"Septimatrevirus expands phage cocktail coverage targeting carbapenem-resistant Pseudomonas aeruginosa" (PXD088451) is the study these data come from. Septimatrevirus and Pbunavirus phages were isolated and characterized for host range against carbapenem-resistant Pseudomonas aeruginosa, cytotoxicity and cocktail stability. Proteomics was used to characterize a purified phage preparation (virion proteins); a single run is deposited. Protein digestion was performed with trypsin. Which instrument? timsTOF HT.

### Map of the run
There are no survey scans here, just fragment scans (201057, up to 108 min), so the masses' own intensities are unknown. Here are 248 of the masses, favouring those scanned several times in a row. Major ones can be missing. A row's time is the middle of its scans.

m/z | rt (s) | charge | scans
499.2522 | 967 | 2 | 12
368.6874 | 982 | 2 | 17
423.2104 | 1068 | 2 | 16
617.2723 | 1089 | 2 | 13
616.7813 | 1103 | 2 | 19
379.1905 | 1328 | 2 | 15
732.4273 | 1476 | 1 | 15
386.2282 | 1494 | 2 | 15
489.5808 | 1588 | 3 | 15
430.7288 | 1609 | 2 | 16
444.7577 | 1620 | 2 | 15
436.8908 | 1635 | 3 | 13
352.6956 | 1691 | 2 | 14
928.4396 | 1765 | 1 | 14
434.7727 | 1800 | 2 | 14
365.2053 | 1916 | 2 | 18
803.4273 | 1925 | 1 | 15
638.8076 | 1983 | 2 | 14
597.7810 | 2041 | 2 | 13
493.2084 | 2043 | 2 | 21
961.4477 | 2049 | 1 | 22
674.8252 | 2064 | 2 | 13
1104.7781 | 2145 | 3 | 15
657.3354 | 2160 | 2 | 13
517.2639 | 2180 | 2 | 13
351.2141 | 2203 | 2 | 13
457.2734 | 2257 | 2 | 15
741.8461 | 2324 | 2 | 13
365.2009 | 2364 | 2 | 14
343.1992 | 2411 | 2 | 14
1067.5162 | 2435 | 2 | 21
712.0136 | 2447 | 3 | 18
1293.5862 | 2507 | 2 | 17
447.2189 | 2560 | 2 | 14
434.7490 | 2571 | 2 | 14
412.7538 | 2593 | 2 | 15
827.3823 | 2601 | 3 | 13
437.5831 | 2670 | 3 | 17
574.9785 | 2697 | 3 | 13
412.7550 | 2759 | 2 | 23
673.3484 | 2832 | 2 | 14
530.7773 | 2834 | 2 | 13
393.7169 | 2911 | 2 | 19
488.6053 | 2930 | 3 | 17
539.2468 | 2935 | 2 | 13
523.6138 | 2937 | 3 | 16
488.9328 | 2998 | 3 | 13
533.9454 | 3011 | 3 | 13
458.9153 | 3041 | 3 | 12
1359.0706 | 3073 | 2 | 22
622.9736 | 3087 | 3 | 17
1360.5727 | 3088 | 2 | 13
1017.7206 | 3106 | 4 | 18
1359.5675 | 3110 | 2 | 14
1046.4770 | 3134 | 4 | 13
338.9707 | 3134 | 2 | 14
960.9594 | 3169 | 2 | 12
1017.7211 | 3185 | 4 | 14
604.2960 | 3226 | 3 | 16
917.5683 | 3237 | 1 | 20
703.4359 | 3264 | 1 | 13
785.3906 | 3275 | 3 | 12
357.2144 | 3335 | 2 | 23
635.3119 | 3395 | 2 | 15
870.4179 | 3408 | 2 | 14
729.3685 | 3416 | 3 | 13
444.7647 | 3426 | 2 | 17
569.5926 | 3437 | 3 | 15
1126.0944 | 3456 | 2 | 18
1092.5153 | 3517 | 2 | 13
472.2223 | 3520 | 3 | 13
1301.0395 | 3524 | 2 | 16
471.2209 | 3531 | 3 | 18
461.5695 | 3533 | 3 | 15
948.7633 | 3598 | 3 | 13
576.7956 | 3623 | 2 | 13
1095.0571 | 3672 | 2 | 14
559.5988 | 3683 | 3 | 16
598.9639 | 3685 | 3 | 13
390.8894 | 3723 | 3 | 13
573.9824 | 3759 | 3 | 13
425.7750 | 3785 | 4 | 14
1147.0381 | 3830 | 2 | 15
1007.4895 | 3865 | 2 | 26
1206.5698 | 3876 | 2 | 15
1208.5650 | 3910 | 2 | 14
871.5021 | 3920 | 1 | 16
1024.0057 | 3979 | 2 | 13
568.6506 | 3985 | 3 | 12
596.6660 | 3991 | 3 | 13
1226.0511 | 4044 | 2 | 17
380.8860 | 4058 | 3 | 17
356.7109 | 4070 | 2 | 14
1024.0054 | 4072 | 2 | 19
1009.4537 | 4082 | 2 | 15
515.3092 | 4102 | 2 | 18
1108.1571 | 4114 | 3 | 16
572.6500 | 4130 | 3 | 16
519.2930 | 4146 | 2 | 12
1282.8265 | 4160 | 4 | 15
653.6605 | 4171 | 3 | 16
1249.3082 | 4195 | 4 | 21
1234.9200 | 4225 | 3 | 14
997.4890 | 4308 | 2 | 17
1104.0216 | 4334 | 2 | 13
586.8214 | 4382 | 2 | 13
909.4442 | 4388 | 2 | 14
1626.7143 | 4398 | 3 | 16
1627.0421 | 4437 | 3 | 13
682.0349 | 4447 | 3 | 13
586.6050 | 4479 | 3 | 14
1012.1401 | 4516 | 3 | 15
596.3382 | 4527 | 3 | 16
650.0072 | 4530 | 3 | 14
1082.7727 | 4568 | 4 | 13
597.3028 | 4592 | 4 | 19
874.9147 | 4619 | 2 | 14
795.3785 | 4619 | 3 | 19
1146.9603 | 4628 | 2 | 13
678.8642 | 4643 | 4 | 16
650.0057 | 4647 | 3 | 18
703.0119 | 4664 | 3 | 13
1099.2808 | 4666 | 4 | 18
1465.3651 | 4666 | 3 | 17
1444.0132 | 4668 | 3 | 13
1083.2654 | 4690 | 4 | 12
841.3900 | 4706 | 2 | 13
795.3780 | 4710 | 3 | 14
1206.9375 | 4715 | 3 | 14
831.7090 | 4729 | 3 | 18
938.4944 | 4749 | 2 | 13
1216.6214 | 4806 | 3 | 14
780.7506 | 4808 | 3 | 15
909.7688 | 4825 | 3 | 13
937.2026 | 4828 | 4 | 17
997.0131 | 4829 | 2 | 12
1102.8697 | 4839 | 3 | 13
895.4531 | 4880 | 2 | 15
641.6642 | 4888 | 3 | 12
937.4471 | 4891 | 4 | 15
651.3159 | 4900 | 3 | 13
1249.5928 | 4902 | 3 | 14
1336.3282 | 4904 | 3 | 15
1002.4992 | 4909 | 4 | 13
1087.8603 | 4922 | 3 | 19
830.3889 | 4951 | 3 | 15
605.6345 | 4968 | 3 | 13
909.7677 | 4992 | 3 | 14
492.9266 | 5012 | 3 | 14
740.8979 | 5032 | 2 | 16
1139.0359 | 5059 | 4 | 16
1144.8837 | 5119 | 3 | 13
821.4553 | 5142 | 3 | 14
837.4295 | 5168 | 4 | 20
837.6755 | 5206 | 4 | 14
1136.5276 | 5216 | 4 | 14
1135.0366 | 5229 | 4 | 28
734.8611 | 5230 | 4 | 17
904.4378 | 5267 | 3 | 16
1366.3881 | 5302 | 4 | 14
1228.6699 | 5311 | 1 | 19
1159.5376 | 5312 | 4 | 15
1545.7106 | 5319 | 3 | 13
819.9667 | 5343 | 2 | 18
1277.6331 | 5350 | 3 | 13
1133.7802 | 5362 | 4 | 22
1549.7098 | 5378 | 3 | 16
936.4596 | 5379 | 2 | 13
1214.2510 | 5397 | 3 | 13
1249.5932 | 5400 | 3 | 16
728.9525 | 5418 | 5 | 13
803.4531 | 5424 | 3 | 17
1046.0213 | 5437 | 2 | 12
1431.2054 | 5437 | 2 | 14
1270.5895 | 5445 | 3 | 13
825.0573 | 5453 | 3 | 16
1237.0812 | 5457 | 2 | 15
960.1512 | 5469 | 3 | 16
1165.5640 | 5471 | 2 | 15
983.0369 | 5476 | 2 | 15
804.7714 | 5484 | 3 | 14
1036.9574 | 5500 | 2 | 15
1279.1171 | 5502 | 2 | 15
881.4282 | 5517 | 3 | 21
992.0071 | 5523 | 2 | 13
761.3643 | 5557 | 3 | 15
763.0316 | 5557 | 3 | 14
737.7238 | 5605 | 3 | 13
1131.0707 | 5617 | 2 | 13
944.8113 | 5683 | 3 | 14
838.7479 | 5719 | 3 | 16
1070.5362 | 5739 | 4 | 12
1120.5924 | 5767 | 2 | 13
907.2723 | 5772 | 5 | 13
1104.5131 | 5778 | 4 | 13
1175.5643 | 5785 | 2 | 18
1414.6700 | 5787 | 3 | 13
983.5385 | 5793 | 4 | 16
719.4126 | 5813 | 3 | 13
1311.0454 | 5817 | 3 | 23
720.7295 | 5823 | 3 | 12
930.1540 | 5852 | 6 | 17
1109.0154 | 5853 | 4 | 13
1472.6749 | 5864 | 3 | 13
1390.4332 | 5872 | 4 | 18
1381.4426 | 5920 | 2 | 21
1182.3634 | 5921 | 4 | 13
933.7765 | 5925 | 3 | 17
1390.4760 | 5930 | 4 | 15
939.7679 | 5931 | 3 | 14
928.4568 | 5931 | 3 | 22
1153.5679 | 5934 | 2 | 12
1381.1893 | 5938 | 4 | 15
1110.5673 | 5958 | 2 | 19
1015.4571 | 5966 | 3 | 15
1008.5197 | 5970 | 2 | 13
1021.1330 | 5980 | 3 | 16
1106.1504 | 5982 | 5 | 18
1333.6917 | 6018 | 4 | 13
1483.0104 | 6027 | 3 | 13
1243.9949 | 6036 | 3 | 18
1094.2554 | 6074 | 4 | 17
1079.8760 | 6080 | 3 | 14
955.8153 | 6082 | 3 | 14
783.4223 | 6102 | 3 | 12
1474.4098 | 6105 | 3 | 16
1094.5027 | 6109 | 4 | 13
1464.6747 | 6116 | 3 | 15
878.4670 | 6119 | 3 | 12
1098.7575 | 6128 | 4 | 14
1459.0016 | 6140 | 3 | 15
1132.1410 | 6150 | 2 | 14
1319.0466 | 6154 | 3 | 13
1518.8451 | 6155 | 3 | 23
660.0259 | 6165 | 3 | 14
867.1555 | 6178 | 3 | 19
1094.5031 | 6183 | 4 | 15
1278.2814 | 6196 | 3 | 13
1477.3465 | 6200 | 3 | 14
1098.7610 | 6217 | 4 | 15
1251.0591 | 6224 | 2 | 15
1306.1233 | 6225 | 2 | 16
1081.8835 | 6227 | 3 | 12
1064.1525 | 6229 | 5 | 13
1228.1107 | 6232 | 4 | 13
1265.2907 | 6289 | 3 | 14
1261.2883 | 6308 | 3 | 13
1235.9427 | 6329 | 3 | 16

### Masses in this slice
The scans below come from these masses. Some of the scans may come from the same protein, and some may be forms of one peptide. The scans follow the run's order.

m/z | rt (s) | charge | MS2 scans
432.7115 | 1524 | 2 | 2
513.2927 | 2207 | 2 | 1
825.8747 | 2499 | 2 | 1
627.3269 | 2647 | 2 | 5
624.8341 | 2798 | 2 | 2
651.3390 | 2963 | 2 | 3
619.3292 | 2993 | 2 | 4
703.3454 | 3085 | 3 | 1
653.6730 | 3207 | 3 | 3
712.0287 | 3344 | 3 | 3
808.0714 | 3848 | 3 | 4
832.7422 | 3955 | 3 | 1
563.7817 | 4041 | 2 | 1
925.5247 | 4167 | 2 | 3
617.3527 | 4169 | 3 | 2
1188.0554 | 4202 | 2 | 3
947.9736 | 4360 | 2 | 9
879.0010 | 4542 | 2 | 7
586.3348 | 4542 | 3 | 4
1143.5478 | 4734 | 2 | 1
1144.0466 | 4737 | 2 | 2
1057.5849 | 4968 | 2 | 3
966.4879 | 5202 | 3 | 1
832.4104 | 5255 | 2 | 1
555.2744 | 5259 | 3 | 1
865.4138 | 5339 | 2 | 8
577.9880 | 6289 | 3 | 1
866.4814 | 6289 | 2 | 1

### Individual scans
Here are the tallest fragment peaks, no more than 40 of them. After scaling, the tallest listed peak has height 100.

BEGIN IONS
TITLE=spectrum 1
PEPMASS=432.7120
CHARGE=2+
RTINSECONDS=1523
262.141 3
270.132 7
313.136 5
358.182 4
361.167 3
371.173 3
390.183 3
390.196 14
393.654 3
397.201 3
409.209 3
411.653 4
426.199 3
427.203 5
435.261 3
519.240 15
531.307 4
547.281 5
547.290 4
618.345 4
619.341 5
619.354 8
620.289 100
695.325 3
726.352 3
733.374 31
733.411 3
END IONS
Explained peaks:
262.141,y2
390.196,y4
519.240,y5
620.289,y6
733.374,y7
358.182,y7-H2O++
Sequence: MITEAGDK
Chance of being right: 0.99

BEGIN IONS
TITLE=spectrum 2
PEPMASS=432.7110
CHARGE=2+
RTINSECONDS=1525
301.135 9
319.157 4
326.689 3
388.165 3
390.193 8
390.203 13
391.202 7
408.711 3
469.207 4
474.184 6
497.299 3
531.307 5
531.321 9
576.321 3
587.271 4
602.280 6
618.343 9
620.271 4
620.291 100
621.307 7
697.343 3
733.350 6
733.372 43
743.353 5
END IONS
The same precursor as scan 1 and at about the same time. Recurring here: that scan's y4, y6 and y7.
Explained peaks:
319.157,y3
390.203,y4
620.291,y6
733.372,y7
602.280,y6-H2O
Sequence: MITEAGDK
Chance of being right: 0.95

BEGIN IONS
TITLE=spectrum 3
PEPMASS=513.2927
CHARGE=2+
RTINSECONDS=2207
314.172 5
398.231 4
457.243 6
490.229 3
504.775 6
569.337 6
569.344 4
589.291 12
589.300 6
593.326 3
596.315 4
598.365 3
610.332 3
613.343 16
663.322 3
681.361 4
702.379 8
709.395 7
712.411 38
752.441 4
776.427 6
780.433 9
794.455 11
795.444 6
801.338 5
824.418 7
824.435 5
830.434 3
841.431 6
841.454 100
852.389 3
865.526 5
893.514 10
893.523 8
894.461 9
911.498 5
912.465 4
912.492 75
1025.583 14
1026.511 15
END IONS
Explained peaks:
457.243,y4
613.343,y5
712.411,y6
841.454,y7
912.492,y8
314.172,b3
569.344,b5
794.455,b7
893.523,b8
596.315,y5-NH3
865.526,a8
504.775,precursor-NH3++
1025.583,precursor
Sequence: IAEVRPQVN
Chance of being right: 0.99

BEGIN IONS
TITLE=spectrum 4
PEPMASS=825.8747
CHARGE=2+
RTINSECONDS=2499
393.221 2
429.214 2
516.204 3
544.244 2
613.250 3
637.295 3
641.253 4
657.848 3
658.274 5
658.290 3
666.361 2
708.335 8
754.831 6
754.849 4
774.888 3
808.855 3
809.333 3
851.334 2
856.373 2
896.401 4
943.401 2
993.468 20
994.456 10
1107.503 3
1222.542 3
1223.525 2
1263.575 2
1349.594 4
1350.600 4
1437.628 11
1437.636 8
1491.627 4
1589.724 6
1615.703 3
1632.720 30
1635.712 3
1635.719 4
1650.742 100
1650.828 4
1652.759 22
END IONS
Explained peaks:
393.221,y3
637.295,y5
708.335,y6
896.401,y8
993.468,y9
1107.503,y10
1222.542,y11
1350.600,y12
1437.628,y13
754.831,y14++
429.214,b5
544.244,b6
658.274,b7
856.373,b9
943.401,b10
1491.627,y14-NH3
641.253,b7-NH3
1650.742,precursor
Sequence: AAASQDNPTSAEDFAR
Chance of being right: 0.99

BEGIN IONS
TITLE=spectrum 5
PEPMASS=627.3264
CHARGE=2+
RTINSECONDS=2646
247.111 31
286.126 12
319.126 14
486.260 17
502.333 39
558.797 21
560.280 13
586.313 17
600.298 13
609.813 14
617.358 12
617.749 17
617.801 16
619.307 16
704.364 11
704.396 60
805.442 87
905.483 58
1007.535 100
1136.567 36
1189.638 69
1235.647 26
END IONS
Explained peaks:
502.333,y4
617.358,y5
704.396,y6
805.442,y7
1007.535,y9
247.111,b2
1136.567,y10-H2O
Sequence: VM[Oxidation]TTTSDLITR
Chance of being right: 0.99

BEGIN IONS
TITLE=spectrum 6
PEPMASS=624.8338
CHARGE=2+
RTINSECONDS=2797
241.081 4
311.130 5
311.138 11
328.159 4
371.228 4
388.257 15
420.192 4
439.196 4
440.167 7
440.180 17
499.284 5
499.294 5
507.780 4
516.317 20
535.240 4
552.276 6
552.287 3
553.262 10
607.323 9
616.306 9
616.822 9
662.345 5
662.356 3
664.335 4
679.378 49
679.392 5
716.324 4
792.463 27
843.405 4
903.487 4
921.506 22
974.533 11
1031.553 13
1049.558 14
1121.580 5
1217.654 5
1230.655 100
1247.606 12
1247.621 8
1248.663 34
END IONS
Explained peaks:
388.257,y3
516.317,y4
679.378,y5
792.463,y6
921.506,y7
1049.558,y8
328.159,b3
371.228,y3-NH3
499.284,y4-NH3
662.356,y5-NH3
903.487,y7-H2O
1031.553,y8-H2O
552.287,y9-NH3++
311.138,b3-NH3
439.196,b4-H2O
440.180,b4-NH3
552.276,b5-H2O
553.262,b5-NH3
716.324,b6-NH3
843.405,b7-H2O
1248.663,precursor
Sequence: QAQELYQQLK
Chance of being right: 0.99

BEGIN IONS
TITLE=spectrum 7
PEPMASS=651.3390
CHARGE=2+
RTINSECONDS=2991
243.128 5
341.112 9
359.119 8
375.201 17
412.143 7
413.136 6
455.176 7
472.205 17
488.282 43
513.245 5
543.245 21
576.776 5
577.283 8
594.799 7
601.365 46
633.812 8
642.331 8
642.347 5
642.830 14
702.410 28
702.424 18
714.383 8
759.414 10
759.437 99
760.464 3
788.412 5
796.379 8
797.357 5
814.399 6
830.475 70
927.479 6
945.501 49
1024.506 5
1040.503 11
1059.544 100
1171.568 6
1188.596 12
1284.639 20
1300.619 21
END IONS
Explained peaks:
375.201,y3
488.282,y4
601.365,y5
702.410,y6
759.437,y7
830.475,y8
945.501,y9
1059.544,y10
1188.596,y11
594.799,y11++
472.205,b4
543.245,b5
814.399,b8
927.479,b9
1171.568,y11-NH3
455.176,b4-NH3
796.379,b8-H2O
797.357,b8-NH3
642.331,precursor-H2O++
642.830,precursor-NH3++
341.112,internal-END-H2O
359.119,internal-END
Sequence: LENDAGTLIAER
Chance of being right: 0.99

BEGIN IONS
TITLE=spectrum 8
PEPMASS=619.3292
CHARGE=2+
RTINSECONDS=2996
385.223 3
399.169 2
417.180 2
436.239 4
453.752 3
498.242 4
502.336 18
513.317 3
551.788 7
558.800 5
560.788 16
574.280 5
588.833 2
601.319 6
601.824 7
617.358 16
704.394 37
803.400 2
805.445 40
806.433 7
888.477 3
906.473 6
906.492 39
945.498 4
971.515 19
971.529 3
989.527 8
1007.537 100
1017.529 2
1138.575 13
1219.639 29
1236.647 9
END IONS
Relative to scan 5, the neutral mass is about 15.99 Da lighter. Shared peaks include that scan's y4, y5, y6, y7 and y9.
Explained peaks:
502.336,y4
617.358,y5
704.394,y6
805.445,y7
906.492,y8
453.752,y8++
1007.537,y9
1138.575,y10
888.477,y8-H2O
989.527,y9-H2O
560.788,y10-H2O++
Sequence: VMTTTSDLITR
Chance of being right: 0.99

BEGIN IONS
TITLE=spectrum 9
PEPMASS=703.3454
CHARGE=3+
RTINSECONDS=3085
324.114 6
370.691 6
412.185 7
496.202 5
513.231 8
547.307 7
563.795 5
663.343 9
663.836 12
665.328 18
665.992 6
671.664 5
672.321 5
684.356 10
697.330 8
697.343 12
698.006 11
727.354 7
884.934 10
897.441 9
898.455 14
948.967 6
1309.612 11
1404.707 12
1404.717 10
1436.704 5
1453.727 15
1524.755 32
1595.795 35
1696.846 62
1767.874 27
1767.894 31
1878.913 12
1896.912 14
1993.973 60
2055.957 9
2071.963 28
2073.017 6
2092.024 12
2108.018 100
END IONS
Explained peaks:
547.307,y4
684.356,y5
898.455,y7
663.343,y11++
1453.727,y12
727.354,y12++
1524.755,y13
1595.795,y14
1696.846,y15
1767.874,y16
1896.912,y17
948.967,y17++
1993.973,y18
665.328,y18+++
412.185,b4
513.231,b5
1436.704,y12-NH3
1878.913,y17-H2O
324.114,b3-NH3
496.202,b5-NH3
697.343,precursor-H2O+++
2108.018,precursor
Sequence: NPEATAAQAEQVDVHQPFR
Chance of being right: 0.99

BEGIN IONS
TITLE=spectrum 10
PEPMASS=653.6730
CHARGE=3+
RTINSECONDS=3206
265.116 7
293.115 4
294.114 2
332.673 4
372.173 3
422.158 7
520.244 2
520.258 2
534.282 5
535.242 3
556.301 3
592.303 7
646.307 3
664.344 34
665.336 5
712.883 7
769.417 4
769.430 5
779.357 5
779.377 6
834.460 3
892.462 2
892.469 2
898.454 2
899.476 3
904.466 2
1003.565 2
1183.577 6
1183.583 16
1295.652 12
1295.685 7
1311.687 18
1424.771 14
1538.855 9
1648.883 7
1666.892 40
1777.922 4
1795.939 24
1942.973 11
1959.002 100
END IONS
Explained peaks:
664.344,y5
332.673,y5++
779.377,y6
892.462,y7
1183.583,y10
592.303,y10++
1311.687,y11
1424.771,y12
712.883,y12++
769.430,y13++
1666.892,y14
556.301,y14+++
1795.939,y15
293.115,b2
422.158,b3
535.242,b4
534.282,b9++
1295.652,b11
1648.883,y14-H2O
1777.922,y15-H2O
265.116,a2
1959.002,precursor
Sequence: YEELLKPGHLDPQYTR
Chance of being right: 0.99

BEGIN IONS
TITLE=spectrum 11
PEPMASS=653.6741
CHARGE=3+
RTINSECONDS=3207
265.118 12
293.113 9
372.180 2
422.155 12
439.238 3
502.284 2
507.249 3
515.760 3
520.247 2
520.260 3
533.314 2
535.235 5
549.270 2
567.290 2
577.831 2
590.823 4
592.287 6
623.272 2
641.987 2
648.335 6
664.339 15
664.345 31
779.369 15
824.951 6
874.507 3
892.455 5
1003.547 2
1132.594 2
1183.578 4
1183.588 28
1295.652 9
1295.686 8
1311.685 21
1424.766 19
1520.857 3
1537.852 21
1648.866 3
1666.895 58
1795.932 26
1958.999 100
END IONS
The same precursor as scan 10 and at about the same time. Recurring here: scan 10's y5, y6, y7, y10, y11, y12, y14 and y15.
Explained peaks:
567.290,y4
664.339,y5
779.369,y6
892.455,y7
1183.588,y10
1311.685,y11
1424.766,y12
1537.852,y13
1666.895,y14
1795.932,y15
293.113,b2
422.155,b3
535.235,b4
590.823,b10++
824.951,y14-H2O++
265.118,a2
507.249,a4
1958.999,precursor
372.180,internal-EEL
Sequence: YEELLKPGHLDPQYTR
Chance of being right: 0.99

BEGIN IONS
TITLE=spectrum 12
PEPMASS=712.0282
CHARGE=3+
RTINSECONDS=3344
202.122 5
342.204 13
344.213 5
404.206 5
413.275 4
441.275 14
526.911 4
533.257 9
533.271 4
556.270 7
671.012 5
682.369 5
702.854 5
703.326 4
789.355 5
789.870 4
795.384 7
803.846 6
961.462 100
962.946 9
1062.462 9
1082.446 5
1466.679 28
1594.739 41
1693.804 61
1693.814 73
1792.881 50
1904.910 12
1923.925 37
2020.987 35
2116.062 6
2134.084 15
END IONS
Explained peaks:
533.257,y5
795.384,y7
1466.679,y13
1594.739,y14
1693.804,y15
1792.881,y16
961.462,y17++
2020.987,y18
342.204,b3
441.275,b4
789.355,y14-NH3++
1904.910,y17-NH3
413.275,a4
2134.084,precursor
Sequence: LVEVVQGDREVDYVEEGKA
Chance of being right: 0.99

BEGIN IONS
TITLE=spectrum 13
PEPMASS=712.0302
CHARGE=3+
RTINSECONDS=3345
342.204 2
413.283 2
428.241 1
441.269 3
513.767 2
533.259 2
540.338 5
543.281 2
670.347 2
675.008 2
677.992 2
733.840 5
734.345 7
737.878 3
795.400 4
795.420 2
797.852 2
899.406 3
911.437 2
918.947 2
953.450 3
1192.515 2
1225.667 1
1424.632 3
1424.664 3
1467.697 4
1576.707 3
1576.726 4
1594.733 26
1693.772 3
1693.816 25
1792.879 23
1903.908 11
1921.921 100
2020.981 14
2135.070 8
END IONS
The same precursor as scan 12 and at about the same time. Recurring here: that scan's b3, b4, y5, y7, y14, y15, y16 and y18.
Explained peaks:
533.259,y5
795.400,y7
733.840,y13++
1594.733,y14
1693.816,y15
1792.879,y16
1921.921,y17
2020.981,y18
342.204,b3
441.269,b4
540.338,b5
670.347,b12++
1576.726,y14-H2O
1903.908,y17-H2O
734.345,y13++ isotope
Sequence: LVEVVQGDREVDYVEEGKA
Chance of being right: 0.90

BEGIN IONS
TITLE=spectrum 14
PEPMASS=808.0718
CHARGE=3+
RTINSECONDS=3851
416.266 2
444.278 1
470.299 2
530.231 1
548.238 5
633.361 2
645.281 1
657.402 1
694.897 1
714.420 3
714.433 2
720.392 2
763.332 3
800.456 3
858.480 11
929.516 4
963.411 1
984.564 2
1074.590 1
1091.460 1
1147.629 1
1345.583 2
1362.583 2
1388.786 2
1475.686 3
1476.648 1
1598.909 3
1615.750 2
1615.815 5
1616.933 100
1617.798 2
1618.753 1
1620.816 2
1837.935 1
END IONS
Explained peaks:
416.266,y4
657.402,y6
714.420,y7
858.480,y9
929.516,y10
548.238,b5
763.332,b8
963.411,b10
1091.460,b11
530.231,b5-H2O
1362.583,b14-H2O
1475.686,b15-H2O
1476.648,b15-NH3
Sequence: TMSEVSGAAEQTSTLAGSGQLGLAR
Chance of being right: 0.90

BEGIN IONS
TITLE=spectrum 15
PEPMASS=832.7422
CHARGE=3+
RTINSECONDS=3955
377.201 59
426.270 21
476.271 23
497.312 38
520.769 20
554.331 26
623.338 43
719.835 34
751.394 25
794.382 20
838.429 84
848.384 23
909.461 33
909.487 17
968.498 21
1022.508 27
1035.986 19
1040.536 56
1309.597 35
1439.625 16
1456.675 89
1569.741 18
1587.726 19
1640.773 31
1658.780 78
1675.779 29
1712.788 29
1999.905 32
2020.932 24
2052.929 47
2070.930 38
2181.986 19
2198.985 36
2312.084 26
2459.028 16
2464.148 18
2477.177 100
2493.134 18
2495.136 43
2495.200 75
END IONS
Explained peaks:
377.201,y3
476.271,y4
623.338,y5
751.394,y6
838.429,y7
909.461,y8
1309.597,y12
1456.675,y13
1712.788,y16
1999.905,y19
2070.930,y20
1035.986,y20++
2198.985,y21
2312.084,y22
426.270,b4
497.312,b5
554.331,b6
1040.536,b11
1587.726,b16
1658.780,b17
2020.932,b20
1439.625,y13-NH3
719.835,y13-H2O++
848.384,y16-NH3++
2052.929,y20-H2O
2181.986,y21-NH3
1022.508,b11-H2O
1569.741,b16-H2O
1640.773,b17-H2O
Sequence: AILQAGTEQGAFGDNNASQFVTEK
Chance of being right: 0.99

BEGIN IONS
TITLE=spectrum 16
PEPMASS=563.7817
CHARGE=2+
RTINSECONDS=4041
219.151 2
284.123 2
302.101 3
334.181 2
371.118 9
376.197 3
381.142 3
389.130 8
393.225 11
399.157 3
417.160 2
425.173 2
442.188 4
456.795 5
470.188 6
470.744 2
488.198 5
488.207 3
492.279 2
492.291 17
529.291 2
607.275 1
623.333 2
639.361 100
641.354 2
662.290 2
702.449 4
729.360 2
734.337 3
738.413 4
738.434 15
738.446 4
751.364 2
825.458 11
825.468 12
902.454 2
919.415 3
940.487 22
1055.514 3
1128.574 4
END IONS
Explained peaks:
393.225,y3
492.291,y4
639.361,y5
738.434,y6
825.458,y7
940.487,y8
470.744,y8++
1055.514,y9
302.101,b3
389.130,b4
488.198,b5
734.337,b7
376.197,y3-NH3
371.118,b4-H2O
470.188,b5-H2O
417.160,internal-DDSV
Sequence: ADDSVFVFAR
Chance of being right: 0.99

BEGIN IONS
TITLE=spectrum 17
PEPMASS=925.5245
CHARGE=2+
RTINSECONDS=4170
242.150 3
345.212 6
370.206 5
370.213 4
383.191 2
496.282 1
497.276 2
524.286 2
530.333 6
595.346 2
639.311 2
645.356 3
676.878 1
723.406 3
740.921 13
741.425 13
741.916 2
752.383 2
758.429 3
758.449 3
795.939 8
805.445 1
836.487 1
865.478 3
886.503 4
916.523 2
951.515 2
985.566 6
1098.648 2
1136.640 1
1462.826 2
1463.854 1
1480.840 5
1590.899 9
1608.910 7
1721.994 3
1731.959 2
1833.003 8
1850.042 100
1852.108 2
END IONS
Explained peaks:
345.212,y3
530.333,y5
645.356,y6
758.449,y7
886.503,y8
985.566,y9
1098.648,y10
1480.840,y14
740.921,y14++
1608.910,y15
1721.994,y16
242.150,b3
370.206,b4
524.286,b6
639.311,b7
752.383,b8
865.478,b9
741.425,y7-NH3
1462.826,y14-H2O
1590.899,y15-H2O
795.939,y15-H2O++
916.523,precursor-H2O++
1850.042,precursor
383.191,internal-PGDL
595.346,internal-PGDLIV
Sequence: AGIQPGDLIVQIDGKPTK
Chance of being right: 0.99

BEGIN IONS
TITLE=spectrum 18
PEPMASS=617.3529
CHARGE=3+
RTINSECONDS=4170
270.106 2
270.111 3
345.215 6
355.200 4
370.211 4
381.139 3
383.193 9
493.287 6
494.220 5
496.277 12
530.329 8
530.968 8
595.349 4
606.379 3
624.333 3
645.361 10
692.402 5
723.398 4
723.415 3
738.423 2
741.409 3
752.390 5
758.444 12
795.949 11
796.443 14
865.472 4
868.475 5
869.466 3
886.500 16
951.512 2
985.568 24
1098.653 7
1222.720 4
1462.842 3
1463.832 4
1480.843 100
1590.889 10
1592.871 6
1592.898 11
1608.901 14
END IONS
Same neutral mass as scan 17, at another charge and at about the same time. Recurring here: that scan's y5, y6, y7, y8, y9, y10, y14 and y15.
Explained peaks:
345.215,y3
530.329,y5
645.361,y6
758.444,y7
886.500,y8
985.568,y9
493.287,y9++
1098.653,y10
606.379,y11++
692.402,y13++
1480.843,y14
1608.901,y15
370.211,b4
752.390,b8
865.472,b9
741.409,y7-NH3
869.466,y8-NH3
1462.842,y14-H2O
1463.832,y14-NH3
1590.889,y15-H2O
795.949,y15-H2O++
796.443,y15-NH3++
270.111,internal-PGD
383.193,internal-PGDL
496.277,internal-PGDLI
595.349,internal-PGDLIV
Sequence: AGIQPGDLIVQIDGKPTK
Chance of being right: 0.99

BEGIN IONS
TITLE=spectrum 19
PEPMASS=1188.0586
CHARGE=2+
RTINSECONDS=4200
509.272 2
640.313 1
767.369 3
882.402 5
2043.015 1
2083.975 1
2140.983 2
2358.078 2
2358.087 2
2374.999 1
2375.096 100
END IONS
Explained peaks:
509.272,y5
640.313,y6
2083.975,y21
2140.983,y22
767.369,b8
882.402,b9
2375.096,precursor
Sequence: YAGSFGAIDPQTGDGGQLMGAAYK
Chance of being right: 0.90

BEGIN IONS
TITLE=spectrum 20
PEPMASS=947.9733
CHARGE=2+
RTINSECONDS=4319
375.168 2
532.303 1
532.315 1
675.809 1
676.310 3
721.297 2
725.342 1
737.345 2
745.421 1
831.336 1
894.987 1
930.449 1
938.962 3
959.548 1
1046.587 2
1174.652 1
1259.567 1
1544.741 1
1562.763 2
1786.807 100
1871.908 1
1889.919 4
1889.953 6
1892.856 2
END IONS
Explained peaks: -
Sequence: unidentified

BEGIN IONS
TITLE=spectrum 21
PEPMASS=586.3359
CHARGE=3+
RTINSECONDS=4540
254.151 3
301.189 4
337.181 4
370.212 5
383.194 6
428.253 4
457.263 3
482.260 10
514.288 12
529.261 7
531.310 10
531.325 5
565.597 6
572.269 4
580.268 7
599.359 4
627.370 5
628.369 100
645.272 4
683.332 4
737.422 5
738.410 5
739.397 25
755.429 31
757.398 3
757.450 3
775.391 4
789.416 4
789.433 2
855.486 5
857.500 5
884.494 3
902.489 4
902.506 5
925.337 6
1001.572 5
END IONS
Explained peaks:
531.310,y5
628.369,y6
855.486,y8
428.253,y8++
457.263,b4
514.288,b5
627.370,b6
755.429,b7
902.506,b8
1001.572,b9
739.397,y7-NH3
757.398,y14-NH3++
737.422,b7-H2O
738.410,b7-NH3
884.494,b8-H2O
254.151,internal-PGV
383.194,internal-PGVE
482.260,internal-PGVEV
Sequence: IITEGLQFVQPGVEVK
Chance of being right: 0.99

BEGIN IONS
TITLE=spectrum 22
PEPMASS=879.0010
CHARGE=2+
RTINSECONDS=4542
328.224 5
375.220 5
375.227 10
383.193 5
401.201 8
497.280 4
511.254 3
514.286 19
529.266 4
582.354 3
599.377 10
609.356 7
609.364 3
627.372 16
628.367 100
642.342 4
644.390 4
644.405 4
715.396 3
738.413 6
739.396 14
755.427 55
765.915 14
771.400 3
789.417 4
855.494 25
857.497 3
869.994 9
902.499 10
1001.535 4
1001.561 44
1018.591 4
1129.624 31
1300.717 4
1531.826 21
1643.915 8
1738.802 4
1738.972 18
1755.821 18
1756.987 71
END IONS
The same neutral mass as scan 21, in a different charge state and at about the same time. Shared peaks include that scan's b5, b6, b7, b8, b9, y6 and y8.
Explained peaks:
375.227,y3
628.367,y6
855.494,y8
1300.717,y12
715.396,y13++
765.915,y14++
1643.915,y15
328.224,b3
514.286,b5
627.372,b6
755.427,b7
902.499,b8
1001.561,b9
1129.624,b10
739.396,y7-NH3
642.342,y12-NH3++
609.364,b6-H2O
738.413,b7-NH3
599.377,a6
869.994,precursor-H2O++
1756.987,precursor
383.193,internal-PGVE
401.201,internal-ITEG
Sequence: IITEGLQFVQPGVEVK
Chance of being right: 0.99

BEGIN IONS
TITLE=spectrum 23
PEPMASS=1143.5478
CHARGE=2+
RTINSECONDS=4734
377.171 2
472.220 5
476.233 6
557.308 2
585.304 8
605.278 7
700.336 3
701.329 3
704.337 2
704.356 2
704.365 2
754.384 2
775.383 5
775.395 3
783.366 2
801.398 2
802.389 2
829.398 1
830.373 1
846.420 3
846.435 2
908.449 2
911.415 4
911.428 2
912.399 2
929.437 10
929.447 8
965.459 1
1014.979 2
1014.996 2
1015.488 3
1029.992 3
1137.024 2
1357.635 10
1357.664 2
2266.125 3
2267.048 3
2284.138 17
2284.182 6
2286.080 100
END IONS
Explained peaks:
377.171,y3
476.233,y4
605.278,y5
704.337,y6
775.383,y7
846.420,y8
1357.635,y13
965.459,y18++
1014.979,y19++
472.220,b4
585.304,b5
700.336,b6
929.437,b8
829.398,y8-NH3
783.366,b7-H2O
911.428,b8-H2O
912.399,b8-NH3
557.308,a5
2286.080,precursor
1015.488,y19++ isotope
Sequence: AWVDLDTQPDADLAAVEVDDK
Chance of being right: 0.99

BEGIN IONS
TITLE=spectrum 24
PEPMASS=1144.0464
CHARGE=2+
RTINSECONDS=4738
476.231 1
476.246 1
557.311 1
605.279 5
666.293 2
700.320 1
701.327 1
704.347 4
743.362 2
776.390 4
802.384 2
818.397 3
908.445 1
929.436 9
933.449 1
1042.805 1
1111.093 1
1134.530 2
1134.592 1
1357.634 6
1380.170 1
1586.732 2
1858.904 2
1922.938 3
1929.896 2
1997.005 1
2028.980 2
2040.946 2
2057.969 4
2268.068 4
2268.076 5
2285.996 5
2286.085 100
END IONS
Explained peaks:
476.231,y4
605.279,y5
704.347,y6
1357.634,y13
743.362,y14++
1586.732,y15
1929.896,y18
2028.980,y19
700.320,b6
929.436,b8
1134.530,precursor-H2O++
2286.085,precursor
701.327,b6 isotope
Sequence: AWVDLDTQPDADLAAVEVDDK at M+1
Chance of being right: 0.90

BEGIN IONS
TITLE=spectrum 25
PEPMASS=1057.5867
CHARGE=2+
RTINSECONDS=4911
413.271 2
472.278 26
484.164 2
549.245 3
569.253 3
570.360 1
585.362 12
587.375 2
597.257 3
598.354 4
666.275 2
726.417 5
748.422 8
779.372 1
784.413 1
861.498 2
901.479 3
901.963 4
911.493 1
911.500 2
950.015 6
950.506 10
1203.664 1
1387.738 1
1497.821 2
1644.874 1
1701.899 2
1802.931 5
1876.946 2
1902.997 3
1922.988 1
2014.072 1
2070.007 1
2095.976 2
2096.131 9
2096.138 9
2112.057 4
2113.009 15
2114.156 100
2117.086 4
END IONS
Explained peaks:
472.278,y4
585.362,y5
748.422,y6
861.498,y7
1203.664,y10
1644.874,y14
1701.899,y15
1802.931,y16
901.963,y16++
413.271,b4
598.354,b6
726.417,b7
911.493,b9
570.360,a6
2114.156,precursor
Sequence: VLVTGQQGQN[Deamidated]NLLYLPLDK
Chance of being right: 0.50
Also possible: VLVTGQQGQNN[Deamidated]LLYLPLDK 0.45
These differ only in where the modification sits.

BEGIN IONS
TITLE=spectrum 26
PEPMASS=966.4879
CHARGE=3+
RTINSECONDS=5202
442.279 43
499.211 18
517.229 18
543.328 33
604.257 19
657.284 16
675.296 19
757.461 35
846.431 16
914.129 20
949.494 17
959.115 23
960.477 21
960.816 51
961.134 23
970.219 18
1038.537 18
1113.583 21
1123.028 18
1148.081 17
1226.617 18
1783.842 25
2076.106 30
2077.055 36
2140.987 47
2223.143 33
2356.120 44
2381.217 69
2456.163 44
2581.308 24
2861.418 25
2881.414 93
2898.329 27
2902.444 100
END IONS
Explained peaks:
442.279,y4
543.328,y5
757.461,y7
2076.106,y18
1038.537,y18++
2223.143,y19
2381.217,y21
1226.617,y22++
2581.308,y23
517.229,b6
604.257,b7
675.296,b8
1783.842,b17
2140.987,b20
2456.163,b23
499.211,b6-H2O
657.284,b8-H2O
960.477,precursor-H2O+++
960.816,precursor-NH3+++
Sequence: TGGTEASAFYIDDKIDVGNWTITPGIR
Chance of being right: 0.90

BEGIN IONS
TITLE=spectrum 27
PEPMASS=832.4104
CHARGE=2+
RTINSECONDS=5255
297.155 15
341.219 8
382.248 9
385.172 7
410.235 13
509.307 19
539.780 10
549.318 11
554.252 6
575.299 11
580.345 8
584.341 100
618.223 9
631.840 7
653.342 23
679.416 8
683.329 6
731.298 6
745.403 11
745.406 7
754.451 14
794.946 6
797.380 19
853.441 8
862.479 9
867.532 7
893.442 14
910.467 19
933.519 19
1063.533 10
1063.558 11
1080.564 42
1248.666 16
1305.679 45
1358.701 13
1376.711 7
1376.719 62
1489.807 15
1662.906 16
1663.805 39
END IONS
Explained peaks:
549.318,y4
862.479,y7
933.519,y8
618.223,b5
731.298,b6
Sequence: MNDQEIADVVNFIR
Chance of being right: 0.90

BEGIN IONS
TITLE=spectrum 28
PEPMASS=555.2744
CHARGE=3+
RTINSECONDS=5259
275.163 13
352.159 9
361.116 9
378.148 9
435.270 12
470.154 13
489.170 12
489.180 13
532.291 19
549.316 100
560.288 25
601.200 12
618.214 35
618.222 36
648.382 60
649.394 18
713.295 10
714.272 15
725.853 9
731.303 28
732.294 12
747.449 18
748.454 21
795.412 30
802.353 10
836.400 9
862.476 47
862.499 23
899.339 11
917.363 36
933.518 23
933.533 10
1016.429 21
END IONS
The same neutral mass as scan 27, at another charge and at about the same time. Recurring here: scan 27's b5, b6, y4, y7 and y8.
Explained peaks:
435.270,y3
549.316,y4
275.163,y4++
648.382,y5
747.449,y6
862.476,y7
933.518,y8
361.116,b3
489.180,b4
618.222,b5
731.303,b6
802.353,b7
917.363,b8
1016.429,b9
532.291,y4-NH3
601.200,b5-NH3
713.295,b6-H2O
714.272,b6-NH3
899.339,b8-H2O
Sequence: MNDQEIADVVNFIR
Chance of being right: 0.99

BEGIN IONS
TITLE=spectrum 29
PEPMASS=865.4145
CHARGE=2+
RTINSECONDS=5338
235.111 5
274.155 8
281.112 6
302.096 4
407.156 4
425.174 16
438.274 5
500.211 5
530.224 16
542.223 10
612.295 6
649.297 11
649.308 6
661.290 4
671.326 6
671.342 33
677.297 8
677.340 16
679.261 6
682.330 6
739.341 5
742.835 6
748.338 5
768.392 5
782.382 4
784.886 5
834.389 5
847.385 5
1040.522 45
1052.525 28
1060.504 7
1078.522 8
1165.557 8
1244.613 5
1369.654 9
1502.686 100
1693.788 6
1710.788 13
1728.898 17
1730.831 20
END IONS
Explained peaks: -
Sequence: none found

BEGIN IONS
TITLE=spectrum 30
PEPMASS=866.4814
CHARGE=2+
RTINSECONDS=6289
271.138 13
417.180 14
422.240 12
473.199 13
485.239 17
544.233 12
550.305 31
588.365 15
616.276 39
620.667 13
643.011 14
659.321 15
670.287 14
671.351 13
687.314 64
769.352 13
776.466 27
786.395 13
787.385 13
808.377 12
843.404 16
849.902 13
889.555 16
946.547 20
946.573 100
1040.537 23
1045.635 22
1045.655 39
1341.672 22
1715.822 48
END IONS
Explained peaks:
422.240,y4
550.305,y6
776.466,y8
889.555,y9
946.573,y10
1045.635,y11
271.138,b3
485.239,b5
616.276,b6
687.314,b7
786.395,b8
843.404,b9
670.287,b7-NH3
769.352,b8-NH3
659.321,a7
417.180,internal-VDMA
Sequence: GNVVDMAVGIIIGAAFGK
Chance of being right: 0.99

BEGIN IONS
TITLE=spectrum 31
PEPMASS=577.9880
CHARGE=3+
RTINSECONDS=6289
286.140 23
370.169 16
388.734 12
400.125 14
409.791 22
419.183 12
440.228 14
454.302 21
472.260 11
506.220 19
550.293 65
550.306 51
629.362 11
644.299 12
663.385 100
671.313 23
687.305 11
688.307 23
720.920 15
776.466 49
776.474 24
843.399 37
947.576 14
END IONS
The same neutral mass as scan 30, at another charge and at about the same time. The peaks in common include scan 30's b7, b9, y6 and y8.
Explained peaks:
550.293,y6
663.385,y7
776.466,y8
388.734,y8++
687.305,b7
843.399,b9
Sequence: GNVVDMAVGIIIGAAFGK
Chance of being right: 0.90

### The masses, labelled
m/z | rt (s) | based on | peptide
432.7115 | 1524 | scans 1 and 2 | MITEAGDK
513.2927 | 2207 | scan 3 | IAEVRPQVN
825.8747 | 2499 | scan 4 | AAASQDNPTSAEDFAR
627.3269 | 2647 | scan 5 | VM[Oxidation]TTTSDLITR
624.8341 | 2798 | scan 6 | QAQELYQQLK
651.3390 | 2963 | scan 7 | LENDAGTLIAER
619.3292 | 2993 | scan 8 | VMTTTSDLITR
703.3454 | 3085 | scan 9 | NPEATAAQAEQVDVHQPFR
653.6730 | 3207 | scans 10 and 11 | YEELLKPGHLDPQYTR
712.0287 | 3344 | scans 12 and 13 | LVEVVQGDREVDYVEEGKA
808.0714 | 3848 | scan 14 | TMSEVSGAAEQTSTLAGSGQLGLAR
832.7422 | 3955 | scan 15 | AILQAGTEQGAFGDNNASQFVTEK
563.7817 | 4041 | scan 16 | ADDSVFVFAR
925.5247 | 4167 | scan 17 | AGIQPGDLIVQIDGKPTK
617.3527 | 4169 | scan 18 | AGIQPGDLIVQIDGKPTK
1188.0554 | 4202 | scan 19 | YAGSFGAIDPQTGDGGQLMGAAYK
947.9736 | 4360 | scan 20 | unlabelled
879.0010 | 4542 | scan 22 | IITEGLQFVQPGVEVK
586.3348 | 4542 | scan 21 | IITEGLQFVQPGVEVK
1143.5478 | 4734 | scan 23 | AWVDLDTQPDADLAAVEVDDK
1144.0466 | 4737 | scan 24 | AWVDLDTQPDADLAAVEVDDK at M+1
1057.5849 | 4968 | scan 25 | VLVTGQQGQN[Deamidated]NLLYLPLDK (site uncertain)
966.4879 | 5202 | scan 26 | TGGTEASAFYIDDKIDVGNWTITPGIR
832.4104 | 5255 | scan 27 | MNDQEIADVVNFIR
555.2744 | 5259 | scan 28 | MNDQEIADVVNFIR
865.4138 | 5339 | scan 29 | unlabelled
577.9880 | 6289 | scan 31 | GNVVDMAVGIIIGAAFGK
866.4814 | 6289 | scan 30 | GNVVDMAVGIIIGAAFGK